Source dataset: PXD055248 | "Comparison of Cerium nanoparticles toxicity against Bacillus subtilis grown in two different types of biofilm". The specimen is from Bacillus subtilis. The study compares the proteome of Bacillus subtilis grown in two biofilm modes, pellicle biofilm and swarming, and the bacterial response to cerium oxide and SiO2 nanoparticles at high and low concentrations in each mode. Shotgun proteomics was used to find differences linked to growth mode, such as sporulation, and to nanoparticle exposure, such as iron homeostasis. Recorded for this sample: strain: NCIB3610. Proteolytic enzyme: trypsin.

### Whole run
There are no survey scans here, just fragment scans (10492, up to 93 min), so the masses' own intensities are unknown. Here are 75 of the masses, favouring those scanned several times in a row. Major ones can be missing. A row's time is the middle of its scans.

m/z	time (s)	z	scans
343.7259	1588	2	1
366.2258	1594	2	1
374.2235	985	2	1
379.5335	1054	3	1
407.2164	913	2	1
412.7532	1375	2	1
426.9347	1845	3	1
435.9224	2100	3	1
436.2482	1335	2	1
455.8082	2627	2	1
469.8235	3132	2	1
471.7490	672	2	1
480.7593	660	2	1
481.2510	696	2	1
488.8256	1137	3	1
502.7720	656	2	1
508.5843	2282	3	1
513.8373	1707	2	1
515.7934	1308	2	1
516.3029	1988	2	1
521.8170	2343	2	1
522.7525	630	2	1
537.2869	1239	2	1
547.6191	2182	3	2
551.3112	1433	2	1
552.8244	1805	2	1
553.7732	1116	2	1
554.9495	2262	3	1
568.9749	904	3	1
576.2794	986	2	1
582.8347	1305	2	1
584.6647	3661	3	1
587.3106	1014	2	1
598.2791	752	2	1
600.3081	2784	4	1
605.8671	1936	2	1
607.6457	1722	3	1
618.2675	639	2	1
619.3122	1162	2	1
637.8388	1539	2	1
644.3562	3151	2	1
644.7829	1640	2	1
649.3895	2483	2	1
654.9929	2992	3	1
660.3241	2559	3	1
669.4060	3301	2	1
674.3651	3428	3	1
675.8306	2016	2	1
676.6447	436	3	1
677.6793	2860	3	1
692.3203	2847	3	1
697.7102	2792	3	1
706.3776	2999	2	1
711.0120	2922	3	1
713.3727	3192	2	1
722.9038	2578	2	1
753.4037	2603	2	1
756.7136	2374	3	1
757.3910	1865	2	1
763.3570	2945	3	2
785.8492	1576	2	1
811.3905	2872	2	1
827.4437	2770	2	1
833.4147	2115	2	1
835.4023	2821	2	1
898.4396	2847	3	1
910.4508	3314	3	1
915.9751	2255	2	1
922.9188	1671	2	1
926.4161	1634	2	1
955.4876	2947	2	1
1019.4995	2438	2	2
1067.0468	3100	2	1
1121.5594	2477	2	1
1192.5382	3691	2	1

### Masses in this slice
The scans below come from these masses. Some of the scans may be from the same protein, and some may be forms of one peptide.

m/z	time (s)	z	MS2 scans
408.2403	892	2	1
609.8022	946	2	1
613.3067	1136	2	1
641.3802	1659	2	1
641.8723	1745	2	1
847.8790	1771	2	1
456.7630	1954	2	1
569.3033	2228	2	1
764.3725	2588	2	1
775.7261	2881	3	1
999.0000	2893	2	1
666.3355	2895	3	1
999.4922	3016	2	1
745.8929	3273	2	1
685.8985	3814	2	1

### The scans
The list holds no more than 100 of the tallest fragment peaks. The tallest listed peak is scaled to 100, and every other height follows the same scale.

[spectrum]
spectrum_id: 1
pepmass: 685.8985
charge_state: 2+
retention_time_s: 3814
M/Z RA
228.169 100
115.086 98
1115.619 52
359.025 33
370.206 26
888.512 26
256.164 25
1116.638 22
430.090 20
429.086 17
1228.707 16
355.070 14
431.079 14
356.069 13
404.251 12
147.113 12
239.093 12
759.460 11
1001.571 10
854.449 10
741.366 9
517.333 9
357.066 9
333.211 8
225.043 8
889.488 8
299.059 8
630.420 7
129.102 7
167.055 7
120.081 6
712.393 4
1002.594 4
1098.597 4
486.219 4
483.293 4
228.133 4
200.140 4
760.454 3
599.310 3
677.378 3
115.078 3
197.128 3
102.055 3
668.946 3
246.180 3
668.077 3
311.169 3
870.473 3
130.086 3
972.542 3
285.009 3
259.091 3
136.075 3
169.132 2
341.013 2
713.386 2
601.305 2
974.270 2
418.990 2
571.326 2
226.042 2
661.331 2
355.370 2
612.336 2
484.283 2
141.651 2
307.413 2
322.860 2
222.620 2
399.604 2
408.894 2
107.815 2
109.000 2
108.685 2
Annotated peaks: 129.10 -> y1-H2O; 130.09 -> y1-NH3; 147.11 -> y1; 228.17 -> a3; 246.18 -> y2; 256.16 -> b3; 370.21 -> b4; 483.29 -> b5; 677.38 -> prec-NH3^2; 870.47 -> y8-H2O; 888.51 -> y8; 1001.57 -> y9; 1098.60 -> y10-NH3; 1115.62 -> y10
Putative IDs:
#1 LAANLGTRDRGVK: 90%

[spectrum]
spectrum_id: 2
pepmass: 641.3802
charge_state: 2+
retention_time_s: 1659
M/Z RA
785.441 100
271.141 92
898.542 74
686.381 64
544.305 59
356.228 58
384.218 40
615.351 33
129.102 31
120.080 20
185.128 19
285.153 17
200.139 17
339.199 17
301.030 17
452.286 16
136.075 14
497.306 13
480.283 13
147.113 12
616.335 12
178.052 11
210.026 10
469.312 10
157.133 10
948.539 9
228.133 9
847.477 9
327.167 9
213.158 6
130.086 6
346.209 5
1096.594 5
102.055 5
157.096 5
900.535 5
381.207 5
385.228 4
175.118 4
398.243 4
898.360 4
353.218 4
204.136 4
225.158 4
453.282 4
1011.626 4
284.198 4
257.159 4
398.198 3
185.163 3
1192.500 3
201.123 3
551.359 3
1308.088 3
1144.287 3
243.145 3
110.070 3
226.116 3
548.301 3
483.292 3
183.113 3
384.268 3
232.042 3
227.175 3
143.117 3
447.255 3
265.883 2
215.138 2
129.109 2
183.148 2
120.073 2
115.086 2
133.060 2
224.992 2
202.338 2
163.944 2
Annotated peaks: 129.10 -> a2; 130.09 -> y1-NH3; 147.11 -> y1; 157.10 -> b2; 185.16 -> int. IV-CO; 200.14 -> y2-H2O; 201.12 -> y2-NH3; 213.16 -> int. IV; 227.18 -> int. II; 228.13 -> int. NI; 243.15 -> a3; 271.14 -> b3; 284.20 -> int. IVA; 285.15 -> int. GNI; 327.17 -> int. PTQ; 339.20 -> int. VAAP; 346.21 -> y3; 356.23 -> a4; 384.22 -> b4; 447.26 -> y4; 469.31 -> a5; 480.28 -> b5-NH3; 497.31 -> b5; 544.31 -> y5; 615.35 -> y6; 686.38 -> y7; 785.44 -> y8; 898.54 -> y9; 1011.63 -> y10
Putative IDs:
#1 VGNIIVAAPTQAK: 99%

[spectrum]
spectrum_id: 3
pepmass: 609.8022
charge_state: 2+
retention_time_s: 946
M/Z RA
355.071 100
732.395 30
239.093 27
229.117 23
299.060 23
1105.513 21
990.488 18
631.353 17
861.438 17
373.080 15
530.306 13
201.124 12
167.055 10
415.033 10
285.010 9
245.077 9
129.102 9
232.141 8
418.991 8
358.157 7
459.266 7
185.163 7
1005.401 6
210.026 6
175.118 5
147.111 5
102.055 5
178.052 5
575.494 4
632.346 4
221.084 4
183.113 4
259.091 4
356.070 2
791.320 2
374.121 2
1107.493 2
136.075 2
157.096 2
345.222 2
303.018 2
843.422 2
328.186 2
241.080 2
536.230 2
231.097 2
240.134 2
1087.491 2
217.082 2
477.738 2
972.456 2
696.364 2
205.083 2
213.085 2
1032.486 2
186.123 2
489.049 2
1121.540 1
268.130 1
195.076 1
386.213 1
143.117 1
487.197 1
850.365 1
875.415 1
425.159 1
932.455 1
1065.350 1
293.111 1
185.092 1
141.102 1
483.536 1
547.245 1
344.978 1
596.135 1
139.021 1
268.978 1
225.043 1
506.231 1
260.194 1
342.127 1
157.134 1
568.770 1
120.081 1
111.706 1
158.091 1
Annotated peaks: 102.06 -> immonium E; 158.09 -> y1-NH3; 175.12 -> y1; 201.12 -> a2; 229.12 -> b2; 232.14 -> y2; 345.22 -> y3; 358.16 -> b3; 374.12 -> int. DEE; 459.27 -> y4; 487.20 -> b4; 530.31 -> y5; 631.35 -> y6; 732.40 -> y7; 843.42 -> y8-H2O; 861.44 -> y8; 972.46 -> y9-H2O; 990.49 -> y9; 1087.49 -> y10-H2O; 1105.51 -> y10
Putative IDs:
#1 IDEETTANIGR: 99%

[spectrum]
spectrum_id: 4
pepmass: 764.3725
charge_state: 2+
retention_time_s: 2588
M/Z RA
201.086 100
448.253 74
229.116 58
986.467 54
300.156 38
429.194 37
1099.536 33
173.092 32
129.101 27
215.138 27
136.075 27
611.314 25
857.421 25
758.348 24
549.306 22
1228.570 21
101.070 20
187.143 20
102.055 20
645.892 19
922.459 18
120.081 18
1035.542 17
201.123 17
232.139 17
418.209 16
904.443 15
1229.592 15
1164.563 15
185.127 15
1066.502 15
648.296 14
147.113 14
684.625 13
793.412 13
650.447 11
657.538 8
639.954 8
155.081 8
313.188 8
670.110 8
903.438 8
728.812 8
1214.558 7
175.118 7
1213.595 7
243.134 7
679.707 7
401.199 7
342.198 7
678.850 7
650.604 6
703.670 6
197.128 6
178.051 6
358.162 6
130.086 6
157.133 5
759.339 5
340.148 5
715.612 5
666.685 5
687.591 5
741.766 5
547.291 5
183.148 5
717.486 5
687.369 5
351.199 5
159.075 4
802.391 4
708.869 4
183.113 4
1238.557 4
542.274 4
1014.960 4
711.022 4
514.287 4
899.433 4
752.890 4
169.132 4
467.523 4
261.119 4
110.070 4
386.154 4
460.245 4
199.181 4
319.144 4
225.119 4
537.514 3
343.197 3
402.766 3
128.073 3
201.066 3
Annotated peaks: 102.06 -> immonium E; 120.08 -> immonium F; 129.10 -> y1-H2O; 130.09 -> y1-NH3; 136.08 -> immonium Y; 147.11 -> y1; 155.08 -> int. PG; 173.09 -> a2; 201.09 -> b2; 201.12 -> int. EV-CO; 215.14 -> int. EI-CO; 225.12 -> int. EI-H2O; 229.12 -> int. EV; 243.13 -> int. EI; 261.12 -> int. YP; 300.16 -> b3; 342.20 -> int. VEI; 351.20 -> y3; 401.20 -> a4; 429.19 -> b4; 448.25 -> y4; 514.29 -> a5; 542.27 -> b5; 611.31 -> y5; 758.35 -> y6; 857.42 -> y7; 899.43 -> b8-H2O; 922.46 -> y8-CH4SO; 986.47 -> y8; 1035.54 -> y9-CH4SO; 1099.54 -> y9; 1228.57 -> y10
Putative IDs:
#1 AEVEIEVM(+15.99)YPGFK: 99%

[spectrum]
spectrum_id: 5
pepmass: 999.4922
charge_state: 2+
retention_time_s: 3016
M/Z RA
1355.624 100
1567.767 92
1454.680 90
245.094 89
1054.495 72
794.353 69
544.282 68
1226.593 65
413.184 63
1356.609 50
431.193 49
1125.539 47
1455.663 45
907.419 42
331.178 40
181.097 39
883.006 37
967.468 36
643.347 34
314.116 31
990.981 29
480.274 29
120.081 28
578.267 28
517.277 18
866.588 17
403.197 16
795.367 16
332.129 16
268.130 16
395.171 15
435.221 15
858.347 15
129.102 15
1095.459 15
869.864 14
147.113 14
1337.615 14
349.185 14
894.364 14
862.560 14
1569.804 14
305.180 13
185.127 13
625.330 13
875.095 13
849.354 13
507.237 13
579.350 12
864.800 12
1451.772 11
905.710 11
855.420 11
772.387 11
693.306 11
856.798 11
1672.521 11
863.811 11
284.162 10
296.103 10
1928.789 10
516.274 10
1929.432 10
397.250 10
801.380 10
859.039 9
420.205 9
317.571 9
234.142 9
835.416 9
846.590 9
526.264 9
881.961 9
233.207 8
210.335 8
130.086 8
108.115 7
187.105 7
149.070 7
Annotated peaks: 120.08 -> immonium F; 129.10 -> y1-H2O; 130.09 -> y1-NH3; 147.11 -> y1; 181.10 -> b2-CH4SO; 234.14 -> y2; 245.09 -> b2; 268.13 -> b3-CH4SO; 305.18 -> y3; 314.12 -> b3-H2O; 332.13 -> b3; 403.20 -> a4; 413.18 -> b4-H2O; 420.21 -> y4; 431.19 -> b4; 507.24 -> y5; 526.26 -> b5-H2O; 544.28 -> b5; 578.27 -> y6; 579.35 -> b6-CH4SO; 625.33 -> b6-H2O; 643.35 -> b6; 693.31 -> y7; 772.39 -> b7; 794.35 -> y8; 855.42 -> b8-H2O; 907.42 -> y9; 990.98 -> prec-NH3^2; 1054.50 -> y10; 1125.54 -> y11; 1226.59 -> y12; 1337.62 -> y13-H2O; 1355.62 -> y13; 1454.68 -> y14; 1567.77 -> y15
Putative IDs:
#1 M(+15.99)PSVLVETAFITN(+0.98)ASDASK: 98%

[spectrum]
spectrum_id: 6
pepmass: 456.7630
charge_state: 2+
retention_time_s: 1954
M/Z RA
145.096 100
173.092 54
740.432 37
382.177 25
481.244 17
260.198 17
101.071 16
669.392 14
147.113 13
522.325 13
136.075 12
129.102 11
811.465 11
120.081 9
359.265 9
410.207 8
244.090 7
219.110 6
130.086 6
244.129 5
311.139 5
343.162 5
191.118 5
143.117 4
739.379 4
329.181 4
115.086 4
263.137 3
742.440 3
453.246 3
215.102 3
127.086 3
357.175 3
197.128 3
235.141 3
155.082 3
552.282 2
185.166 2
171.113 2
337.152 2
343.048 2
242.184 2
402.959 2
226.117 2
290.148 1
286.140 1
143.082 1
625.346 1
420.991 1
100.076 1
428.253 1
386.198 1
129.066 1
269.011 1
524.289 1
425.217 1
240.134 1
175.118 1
Annotated peaks: 115.09 -> int. AA-CO; 120.08 -> immonium F; 129.10 -> y1-H2O; 130.09 -> y1-NH3; 136.08 -> immonium Y; 143.08 -> int. AA; 145.10 -> a2; 147.11 -> y1; 155.08 -> b2-H2O; 173.09 -> b2; 191.12 -> int. AF-CO; 219.11 -> int. AF; 226.12 -> b3-H2O; 242.18 -> y2-H2O; 244.13 -> b3; 260.20 -> y2; 263.14 -> int. YV; 290.15 -> int. AAF; 311.14 -> int. FY; 359.27 -> y3; 382.18 -> int. AFY; 410.21 -> int. FYV; 481.24 -> int. AFYV; 522.33 -> y4; 669.39 -> y5; 740.43 -> y6; 811.47 -> y7
Putative IDs:
#1 TAAFYVIK: 99%

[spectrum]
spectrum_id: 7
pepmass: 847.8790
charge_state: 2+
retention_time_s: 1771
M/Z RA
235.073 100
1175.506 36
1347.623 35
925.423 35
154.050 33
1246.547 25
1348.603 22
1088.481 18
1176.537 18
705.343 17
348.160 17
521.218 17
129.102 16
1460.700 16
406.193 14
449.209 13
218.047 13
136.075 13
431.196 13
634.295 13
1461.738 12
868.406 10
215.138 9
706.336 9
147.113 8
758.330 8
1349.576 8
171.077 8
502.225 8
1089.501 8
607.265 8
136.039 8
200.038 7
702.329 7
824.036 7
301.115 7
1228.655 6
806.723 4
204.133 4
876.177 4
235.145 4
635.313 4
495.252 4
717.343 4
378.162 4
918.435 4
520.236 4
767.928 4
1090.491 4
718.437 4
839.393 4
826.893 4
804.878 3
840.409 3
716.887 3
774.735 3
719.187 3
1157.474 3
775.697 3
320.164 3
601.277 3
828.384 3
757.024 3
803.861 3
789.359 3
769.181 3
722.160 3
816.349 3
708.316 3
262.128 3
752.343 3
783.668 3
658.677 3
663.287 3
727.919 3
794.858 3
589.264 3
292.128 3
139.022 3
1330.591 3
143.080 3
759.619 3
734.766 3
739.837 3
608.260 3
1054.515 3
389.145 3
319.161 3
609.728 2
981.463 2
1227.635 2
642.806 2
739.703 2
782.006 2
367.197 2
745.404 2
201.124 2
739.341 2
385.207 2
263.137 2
Annotated peaks: 129.10 -> y1-H2O; 136.08 -> immonium Y; 147.11 -> y1; 171.08 -> b2-CH4SO; 204.13 -> y2; 215.14 -> int. IT; 235.07 -> b2; 292.13 -> int. GYA; 319.16 -> y3; 320.16 -> a3; 348.16 -> b3; 385.21 -> b4-CH4SO; 406.19 -> y4; 431.20 -> b4-H2O; 449.21 -> b4; 502.23 -> b5-H2O; 520.24 -> b5; 521.22 -> y5; 589.26 -> b6-H2O; 607.27 -> b6; 634.30 -> y6; 705.34 -> y7; 706.34 -> b7-CH4SO; 868.41 -> y8; 925.42 -> y9; 1088.48 -> y10; 1175.51 -> y11; 1246.55 -> y12; 1330.59 -> y13-NH3; 1347.62 -> y13; 1460.70 -> y14
Putative IDs:
#1 SM(+15.99)ITASYGYALDSDGK: 99%

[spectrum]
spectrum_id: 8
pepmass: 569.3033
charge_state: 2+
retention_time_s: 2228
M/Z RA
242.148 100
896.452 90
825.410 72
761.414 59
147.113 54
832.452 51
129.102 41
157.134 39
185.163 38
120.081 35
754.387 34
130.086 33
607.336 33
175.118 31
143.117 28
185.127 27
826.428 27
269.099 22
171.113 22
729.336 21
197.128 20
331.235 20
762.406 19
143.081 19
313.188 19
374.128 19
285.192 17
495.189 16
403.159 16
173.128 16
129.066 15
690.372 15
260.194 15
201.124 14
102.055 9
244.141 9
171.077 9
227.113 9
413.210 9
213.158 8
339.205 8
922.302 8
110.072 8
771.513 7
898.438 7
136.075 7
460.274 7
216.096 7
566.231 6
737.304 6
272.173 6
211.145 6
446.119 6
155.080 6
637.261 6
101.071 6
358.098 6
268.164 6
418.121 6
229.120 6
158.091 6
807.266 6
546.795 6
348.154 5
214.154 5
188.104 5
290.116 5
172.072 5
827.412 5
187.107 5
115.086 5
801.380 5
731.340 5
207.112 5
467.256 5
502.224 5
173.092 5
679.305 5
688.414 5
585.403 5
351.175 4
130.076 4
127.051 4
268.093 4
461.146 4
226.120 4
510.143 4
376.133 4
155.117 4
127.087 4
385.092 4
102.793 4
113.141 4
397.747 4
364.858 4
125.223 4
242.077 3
Annotated peaks: 101.07 -> a2; 102.06 -> immonium E; 120.08 -> immonium F; 129.07 -> b2; 129.10 -> y1-H2O; 130.09 -> y1-NH3; 147.11 -> y1; 214.15 -> a3; 242.15 -> b3; 260.19 -> y2; 285.19 -> a4; 290.12 -> int. AAM(+15.99); 313.19 -> b4; 331.24 -> y3; 348.15 -> int. FEA; 413.21 -> y7^2; 460.27 -> y4; 467.26 -> b6-CH4SO; 495.19 -> int. AM(+15.99)FE; 607.34 -> y5; 754.39 -> y6; 761.41 -> y7-CH4SO; 825.41 -> y7; 832.45 -> y8-CH4SO; 896.45 -> y8
Putative IDs:
#1 AGLAAM(+15.99)FEAIK: 99%

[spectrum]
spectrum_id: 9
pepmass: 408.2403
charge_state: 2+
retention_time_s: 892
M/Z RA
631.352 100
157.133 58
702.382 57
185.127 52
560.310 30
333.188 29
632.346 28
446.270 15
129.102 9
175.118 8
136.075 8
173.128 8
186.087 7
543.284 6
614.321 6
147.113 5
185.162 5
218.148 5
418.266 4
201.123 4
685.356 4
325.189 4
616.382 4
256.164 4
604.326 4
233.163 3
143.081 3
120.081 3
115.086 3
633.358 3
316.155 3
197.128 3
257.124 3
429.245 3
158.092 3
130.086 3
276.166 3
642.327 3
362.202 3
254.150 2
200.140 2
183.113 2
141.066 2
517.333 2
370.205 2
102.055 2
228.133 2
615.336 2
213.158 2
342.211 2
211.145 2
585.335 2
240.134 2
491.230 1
Against scan 1, this peptide measures about 555.32 Da lighter. The peaks in common include that scan's b3 and b4. Shifted by that mass: that scan's y8 to 333.19 (y3 here), y10 to 560.31 (y5 here).
Annotated peaks: 115.09 -> int. AA-CO; 143.08 -> int. AA; 157.13 -> a2; 158.09 -> y1-NH3; 175.12 -> y1; 185.13 -> b2; 186.09 -> int. AN; 200.14 -> int. NL-CO; 228.13 -> int. NL; 256.16 -> b3; 257.12 -> int. AAN; 276.17 -> y2; 333.19 -> y3; 342.21 -> a4; 370.21 -> b4; 429.25 -> y4-NH3; 446.27 -> y4; 543.28 -> y5-NH3; 560.31 -> y5; 614.32 -> y6-NH3; 631.35 -> y6; 685.36 -> y7-NH3; 702.38 -> y7
Putative IDs:
#1 LAANLGTR: 99%

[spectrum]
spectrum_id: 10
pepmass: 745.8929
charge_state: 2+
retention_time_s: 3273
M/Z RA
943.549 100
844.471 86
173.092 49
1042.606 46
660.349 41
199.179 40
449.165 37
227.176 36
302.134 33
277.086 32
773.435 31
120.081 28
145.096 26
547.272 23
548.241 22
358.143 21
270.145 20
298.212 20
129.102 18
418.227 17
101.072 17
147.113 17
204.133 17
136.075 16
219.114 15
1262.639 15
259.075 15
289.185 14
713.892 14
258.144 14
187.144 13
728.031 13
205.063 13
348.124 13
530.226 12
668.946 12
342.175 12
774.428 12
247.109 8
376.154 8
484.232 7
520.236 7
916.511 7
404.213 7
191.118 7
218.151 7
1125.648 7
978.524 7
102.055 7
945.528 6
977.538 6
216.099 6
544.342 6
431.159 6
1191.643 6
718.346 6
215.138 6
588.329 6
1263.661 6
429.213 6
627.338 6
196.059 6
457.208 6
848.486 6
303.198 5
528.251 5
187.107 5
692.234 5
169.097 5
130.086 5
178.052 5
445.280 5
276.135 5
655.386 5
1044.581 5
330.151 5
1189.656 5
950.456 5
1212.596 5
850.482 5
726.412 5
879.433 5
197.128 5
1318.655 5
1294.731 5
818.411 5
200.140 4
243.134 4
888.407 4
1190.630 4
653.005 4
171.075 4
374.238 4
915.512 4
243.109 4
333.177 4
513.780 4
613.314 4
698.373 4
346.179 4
Annotated peaks: 102.06 -> immonium E; 129.10 -> y1-H2O; 130.09 -> y1-NH3; 145.10 -> a2; 147.11 -> y1; 173.09 -> b2; 200.14 -> y2-H2O; 215.14 -> int. IE-CO; 218.15 -> y2; 219.11 -> int. M(+15.99)V-CO; 243.13 -> int. IE; 247.11 -> int. M(+15.99)V; 259.08 -> int. EM(+15.99)-H2O; 277.09 -> int. EM(+15.99); 289.19 -> y3; 302.13 -> b3; 346.18 -> int. M(+15.99)VV; 348.12 -> int. AEM(+15.99); 358.14 -> int. EM(+15.99)V-H2O; 376.15 -> int. EM(+15.99)V; 418.23 -> y4; 431.16 -> b4-H2O; 449.17 -> b4; 530.23 -> b5-H2O; 547.27 -> y5; 548.24 -> b5; 660.35 -> y6; 713.89 -> prec-CH4SO^2; 718.35 -> b7; 773.44 -> y7; 844.47 -> y8; 943.55 -> y9; 1042.61 -> y10; 1125.65 -> y11-CH4SO; 1189.66 -> y11
Putative IDs:
#1 TAEM(+15.99)VVAIIEEAAK: 99%
Likely co-fragmented peptide: LIAFQEEIVAAVGK, charge 2, m/z 744.43; its peaks: 204.13 -> y2; 227.18 -> b2; 298.21 -> b3; 374.24 -> y4; 445.28 -> b4; 544.34 -> y6; 915.51 -> y9

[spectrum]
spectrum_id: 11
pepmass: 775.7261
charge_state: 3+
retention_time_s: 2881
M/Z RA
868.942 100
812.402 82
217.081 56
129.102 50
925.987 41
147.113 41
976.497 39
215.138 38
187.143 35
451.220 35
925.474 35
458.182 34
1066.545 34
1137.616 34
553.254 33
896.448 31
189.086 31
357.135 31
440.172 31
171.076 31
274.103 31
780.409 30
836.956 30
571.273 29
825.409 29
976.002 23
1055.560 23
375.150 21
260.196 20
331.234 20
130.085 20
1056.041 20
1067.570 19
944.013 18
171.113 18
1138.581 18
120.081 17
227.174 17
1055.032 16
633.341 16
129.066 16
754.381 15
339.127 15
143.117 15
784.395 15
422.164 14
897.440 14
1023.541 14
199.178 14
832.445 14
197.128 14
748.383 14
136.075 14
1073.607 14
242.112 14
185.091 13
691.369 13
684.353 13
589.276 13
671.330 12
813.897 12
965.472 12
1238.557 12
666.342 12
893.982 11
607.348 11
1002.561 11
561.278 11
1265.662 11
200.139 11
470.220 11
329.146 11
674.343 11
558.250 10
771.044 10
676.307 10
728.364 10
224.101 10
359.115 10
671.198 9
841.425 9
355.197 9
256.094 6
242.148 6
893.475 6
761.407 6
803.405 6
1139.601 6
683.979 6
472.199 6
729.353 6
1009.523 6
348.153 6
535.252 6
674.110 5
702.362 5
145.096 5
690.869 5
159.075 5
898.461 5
Compared with scan 8, the neutral mass is about 1187.56 Da heavier. The peaks in common include that scan's y1, y2, y3, y5, y6, y7 and y8.
Annotated peaks: 120.08 -> immonium F; 129.07 -> int. GA; 129.10 -> y1-H2O; 130.09 -> y1-NH3; 143.12 -> int. LG-CO; 147.11 -> y1; 159.08 -> int. GT; 171.11 -> int. LG; 187.14 -> int. TI-CO; 189.09 -> a2; 197.13 -> int. TI-H2O; 199.18 -> int. IL-CO; 200.14 -> int. KA; 215.14 -> int. TI; 217.08 -> b2; 227.17 -> int. IL; 242.15 -> int. LGA; 256.09 -> b3-H2O; 260.20 -> y2; 274.10 -> b3; 331.23 -> y3; 348.15 -> int. FEA; 357.14 -> b4-H2O; 359.12 -> int. GADD; 375.15 -> b4; 458.18 -> b5-H2O; 571.27 -> b6-H2O; 589.28 -> b6; 607.35 -> y5; 633.34 -> y12^2; 684.35 -> b7-H2O; 690.87 -> y13^2; 702.36 -> b7; 748.38 -> y14^2; 754.38 -> y6; 803.41 -> y16-H2O^2; 812.40 -> y16^2; 825.41 -> y7; 868.94 -> y17^2; 896.45 -> y8; 925.47 -> y18^2; 944.01 -> y19-CH4SO^2; 976.00 -> y19^2; 976.50 -> y19^2 isotope; 1002.56 -> y10-CH4SO; 1009.52 -> y9; 1055.03 -> y21^2; 1066.55 -> y10; 1137.62 -> y11
Putative IDs:
#1 TDGTTILGADDKAGLAAM(+15.99)FEAIK: 99%

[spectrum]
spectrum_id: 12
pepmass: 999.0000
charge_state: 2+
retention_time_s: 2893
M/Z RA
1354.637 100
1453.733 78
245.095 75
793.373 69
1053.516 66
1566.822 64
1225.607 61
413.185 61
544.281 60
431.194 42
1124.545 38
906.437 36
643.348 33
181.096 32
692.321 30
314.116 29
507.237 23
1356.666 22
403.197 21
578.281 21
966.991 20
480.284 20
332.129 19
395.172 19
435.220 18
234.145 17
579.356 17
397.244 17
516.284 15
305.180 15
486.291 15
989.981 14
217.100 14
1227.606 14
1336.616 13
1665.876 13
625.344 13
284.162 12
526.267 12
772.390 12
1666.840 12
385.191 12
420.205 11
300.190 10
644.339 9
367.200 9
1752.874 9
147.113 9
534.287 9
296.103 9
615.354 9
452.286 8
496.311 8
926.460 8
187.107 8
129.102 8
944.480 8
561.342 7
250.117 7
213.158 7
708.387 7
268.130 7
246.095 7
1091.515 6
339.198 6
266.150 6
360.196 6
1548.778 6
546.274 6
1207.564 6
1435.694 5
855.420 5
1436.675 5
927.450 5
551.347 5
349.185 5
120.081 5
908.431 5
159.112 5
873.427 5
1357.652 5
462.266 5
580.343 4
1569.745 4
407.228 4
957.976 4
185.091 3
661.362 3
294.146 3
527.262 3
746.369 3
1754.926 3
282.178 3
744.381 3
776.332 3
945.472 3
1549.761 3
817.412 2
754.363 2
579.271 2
Against scan 5, this peptide measures about 0.98 Da lighter. The peaks in common include scan 5's b6, b7, y1, y2, y3, y4, y5 and y6. Shifted by that mass: scan 5's y7 to 692.32, y8 to 793.37, y9 to 906.44, y10 to 1053.52, y11 to 1124.55.
Annotated peaks: 120.08 -> immonium F; 129.10 -> y1-H2O; 147.11 -> y1; 159.11 -> int. SV-CO; 181.10 -> b2-CH4SO; 185.09 -> int. PS; 187.11 -> int. SV; 213.16 -> int. VL; 217.10 -> a2; 234.15 -> y2; 245.10 -> b2; 266.15 -> int. PSV-H2O; 268.13 -> b3-CH4SO; 284.16 -> int. PSV; 300.19 -> int. SVL; 305.18 -> y3; 314.12 -> b3-H2O; 332.13 -> b3; 367.20 -> b4-CH4SO; 397.24 -> int. PSVL; 413.19 -> b4-H2O; 420.21 -> y4; 431.19 -> b4; 480.28 -> b5-CH4SO; 496.31 -> int. PSVLV; 507.24 -> y5; 516.28 -> a5; 526.27 -> b5-H2O; 527.26 -> y10^2; 544.28 -> b5; 578.28 -> y6; 615.35 -> a6; 625.34 -> b6-H2O; 643.35 -> b6; 692.32 -> y7; 708.39 -> b7-CH4SO; 772.39 -> b7; 776.33 -> y8-NH3; 793.37 -> y8; 855.42 -> b8-H2O; 873.43 -> b8; 906.44 -> y9; 926.46 -> b9-H2O; 944.48 -> b9; 989.98 -> prec-H2O^2; 1053.52 -> y10; 1124.55 -> y11; 1225.61 -> y12; 1336.62 -> y13-H2O; 1354.64 -> y13; 1435.69 -> y14-H2O; 1436.68 -> y14-NH3; 1453.73 -> y14; 1548.78 -> y15-H2O; 1549.76 -> y15-NH3; 1566.82 -> y15; 1665.88 -> y16; 1752.87 -> y17
Putative IDs:
#1 M(+15.99)PSVLVETAFITNASDASK: 99%

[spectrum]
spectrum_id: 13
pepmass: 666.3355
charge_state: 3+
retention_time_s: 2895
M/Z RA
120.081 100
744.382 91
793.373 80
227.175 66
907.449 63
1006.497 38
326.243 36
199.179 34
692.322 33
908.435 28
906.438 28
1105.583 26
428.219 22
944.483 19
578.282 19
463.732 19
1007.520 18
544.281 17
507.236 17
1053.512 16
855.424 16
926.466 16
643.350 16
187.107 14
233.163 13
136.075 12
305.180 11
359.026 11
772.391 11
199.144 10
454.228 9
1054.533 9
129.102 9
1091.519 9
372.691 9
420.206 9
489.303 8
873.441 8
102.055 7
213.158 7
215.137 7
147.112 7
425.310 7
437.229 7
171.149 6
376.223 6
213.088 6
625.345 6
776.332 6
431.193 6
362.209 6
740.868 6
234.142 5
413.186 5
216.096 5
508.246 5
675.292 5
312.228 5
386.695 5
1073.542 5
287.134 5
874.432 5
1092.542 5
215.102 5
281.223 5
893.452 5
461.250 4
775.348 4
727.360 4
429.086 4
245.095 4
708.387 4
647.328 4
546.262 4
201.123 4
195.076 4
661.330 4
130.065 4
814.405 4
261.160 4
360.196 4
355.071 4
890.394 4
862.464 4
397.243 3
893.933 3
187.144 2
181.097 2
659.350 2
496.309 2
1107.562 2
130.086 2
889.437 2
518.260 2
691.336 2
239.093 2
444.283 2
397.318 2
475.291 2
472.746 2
Same neutral mass as scan 12, in a different charge state and at about the same time. Shared peaks include scan 12's y3, y4, y5, y6, y7, y8, y9 and y10.
Annotated peaks: 102.06 -> immonium E; 120.08 -> immonium F; 129.10 -> y1-H2O; 130.09 -> y1-NH3; 147.11 -> y1; 181.10 -> b2-CH4SO; 234.14 -> y2; 245.10 -> b2; 287.13 -> int. TNA; 305.18 -> y3; 312.23 -> int. VLV; 362.21 -> int. FIT; 397.24 -> int. PSVL; 413.19 -> b4-H2O; 420.21 -> y4; 431.19 -> b4; 496.31 -> int. PSVLV; 507.24 -> y5; 518.26 -> y10-H2O^2; 544.28 -> b5; 578.28 -> y6; 625.35 -> b6-H2O; 643.35 -> b6; 675.29 -> y7-NH3; 692.32 -> y7; 708.39 -> b7-CH4SO; 727.36 -> y14^2; 772.39 -> b7; 775.35 -> y8-H2O; 776.33 -> y8-NH3; 793.37 -> y8; 855.42 -> b8-H2O; 873.44 -> b8; 889.44 -> y9-NH3; 906.44 -> y9; 926.47 -> b9-H2O; 944.48 -> b9; 1053.51 -> y10; 1073.54 -> b10-H2O
Putative IDs:
#1 M(+15.99)PSVLVETAFITNASDASK: 99%

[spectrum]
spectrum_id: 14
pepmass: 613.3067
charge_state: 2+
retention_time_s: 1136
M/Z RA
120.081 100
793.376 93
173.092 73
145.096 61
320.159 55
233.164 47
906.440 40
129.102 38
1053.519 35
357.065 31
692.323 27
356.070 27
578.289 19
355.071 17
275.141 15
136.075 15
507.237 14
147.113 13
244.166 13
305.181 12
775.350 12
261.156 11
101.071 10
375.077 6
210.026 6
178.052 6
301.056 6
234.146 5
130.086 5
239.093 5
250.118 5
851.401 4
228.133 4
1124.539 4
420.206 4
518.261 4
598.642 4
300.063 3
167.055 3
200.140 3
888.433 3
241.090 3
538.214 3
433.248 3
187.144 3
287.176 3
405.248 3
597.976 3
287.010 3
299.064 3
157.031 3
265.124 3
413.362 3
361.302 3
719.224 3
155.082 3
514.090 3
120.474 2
Compared with scan 13, this peptide measures about 771.39 Da lighter. Shared peaks include that scan's y3, y4, y5, y6, y7, y8, y9 and y10. Shifted by that mass: scan 13's b9 to 173.09 (b2 here).
Annotated peaks: 120.08 -> immonium F; 129.10 -> y1-H2O; 130.09 -> y1-NH3; 145.10 -> a2; 147.11 -> y1; 155.08 -> b2-H2O; 173.09 -> b2; 234.15 -> y2; 287.18 -> y3-H2O; 305.18 -> y3; 320.16 -> b3; 405.25 -> a4; 420.21 -> y4; 433.25 -> b4; 507.24 -> y5; 518.26 -> y10-H2O^2; 578.29 -> y6; 692.32 -> y7; 775.35 -> y8-H2O; 793.38 -> y8; 888.43 -> y9-H2O; 906.44 -> y9; 1053.52 -> y10; 1124.54 -> y11
Putative IDs:
#1 TAFITNASDASK: 99%

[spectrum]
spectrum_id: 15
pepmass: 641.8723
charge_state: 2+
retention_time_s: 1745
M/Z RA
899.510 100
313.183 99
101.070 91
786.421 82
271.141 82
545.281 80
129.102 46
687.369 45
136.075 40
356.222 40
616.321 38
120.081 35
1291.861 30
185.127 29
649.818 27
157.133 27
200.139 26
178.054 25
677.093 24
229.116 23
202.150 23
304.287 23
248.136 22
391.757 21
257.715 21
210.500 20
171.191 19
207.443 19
Against scan 2, this peptide measures about 0.98 Da heavier. The peaks in common include that scan's b3. Moved by the same mass: scan 2's y5 to 545.28, y6 to 616.32, y7 to 687.37, y8 to 786.42, y9 to 899.51.
Annotated peaks: 129.10 -> a2; 200.14 -> y2-H2O; 271.14 -> b3; 545.28 -> y5; 616.32 -> y6; 687.37 -> y7; 786.42 -> y8; 899.51 -> y9
Putative IDs:
#1 VGNIIVAAPTQ(+0.98)AK: 85%
#2 another sequence or form: 15%

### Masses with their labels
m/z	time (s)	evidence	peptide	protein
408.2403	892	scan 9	LAANLGTR	lytC
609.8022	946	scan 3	IDEETTANIGR	yqjE
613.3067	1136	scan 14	TAFITNASDASK	lytC
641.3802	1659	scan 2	VGNIIVAAPTQAK	yqjE
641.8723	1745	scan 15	VGNIIVAAPTQ(+0.98)AK	yqjE
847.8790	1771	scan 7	SM(+15.99)ITASYGYALDSDGK	yqjE
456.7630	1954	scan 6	TAAFYVIK	lytC
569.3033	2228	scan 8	AGLAAM(+15.99)FEAIK	yqjE
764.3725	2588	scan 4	AEVEIEVM(+15.99)YPGFK	yqjE
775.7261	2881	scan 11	TDGTTILGADDKAGLAAM(+15.99)FEAIK	yqjE
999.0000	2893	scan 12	M(+15.99)PSVLVETAFITNASDASK	lytC
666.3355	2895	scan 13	M(+15.99)PSVLVETAFITNASDASK	lytC
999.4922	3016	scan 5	M(+15.99)PSVLVETAFITN(+0.98)ASDASK	lytC
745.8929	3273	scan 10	TAEM(+15.99)VVAIIEEAAK	yqjE
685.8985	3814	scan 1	LAANLGTRDRGVK	lytC

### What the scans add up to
- Scans 1, 5, 6, 9, 12, 13 and 14: 5 peptides of N-acetylmuramoyl-L-alanine amidase LytC (lytC, Q02114). These scans cover residues 431-451 and 455-473 of its 496 residues.
- Scans 2, 3, 4, 7, 8, 10, 11 and 15: 7 peptides of Uncharacterized protein YqjE (yqjE, P54542). These scans cover residues 97-119, 152-180, 218-228, 278-290 and 358-371 of its 371 residues.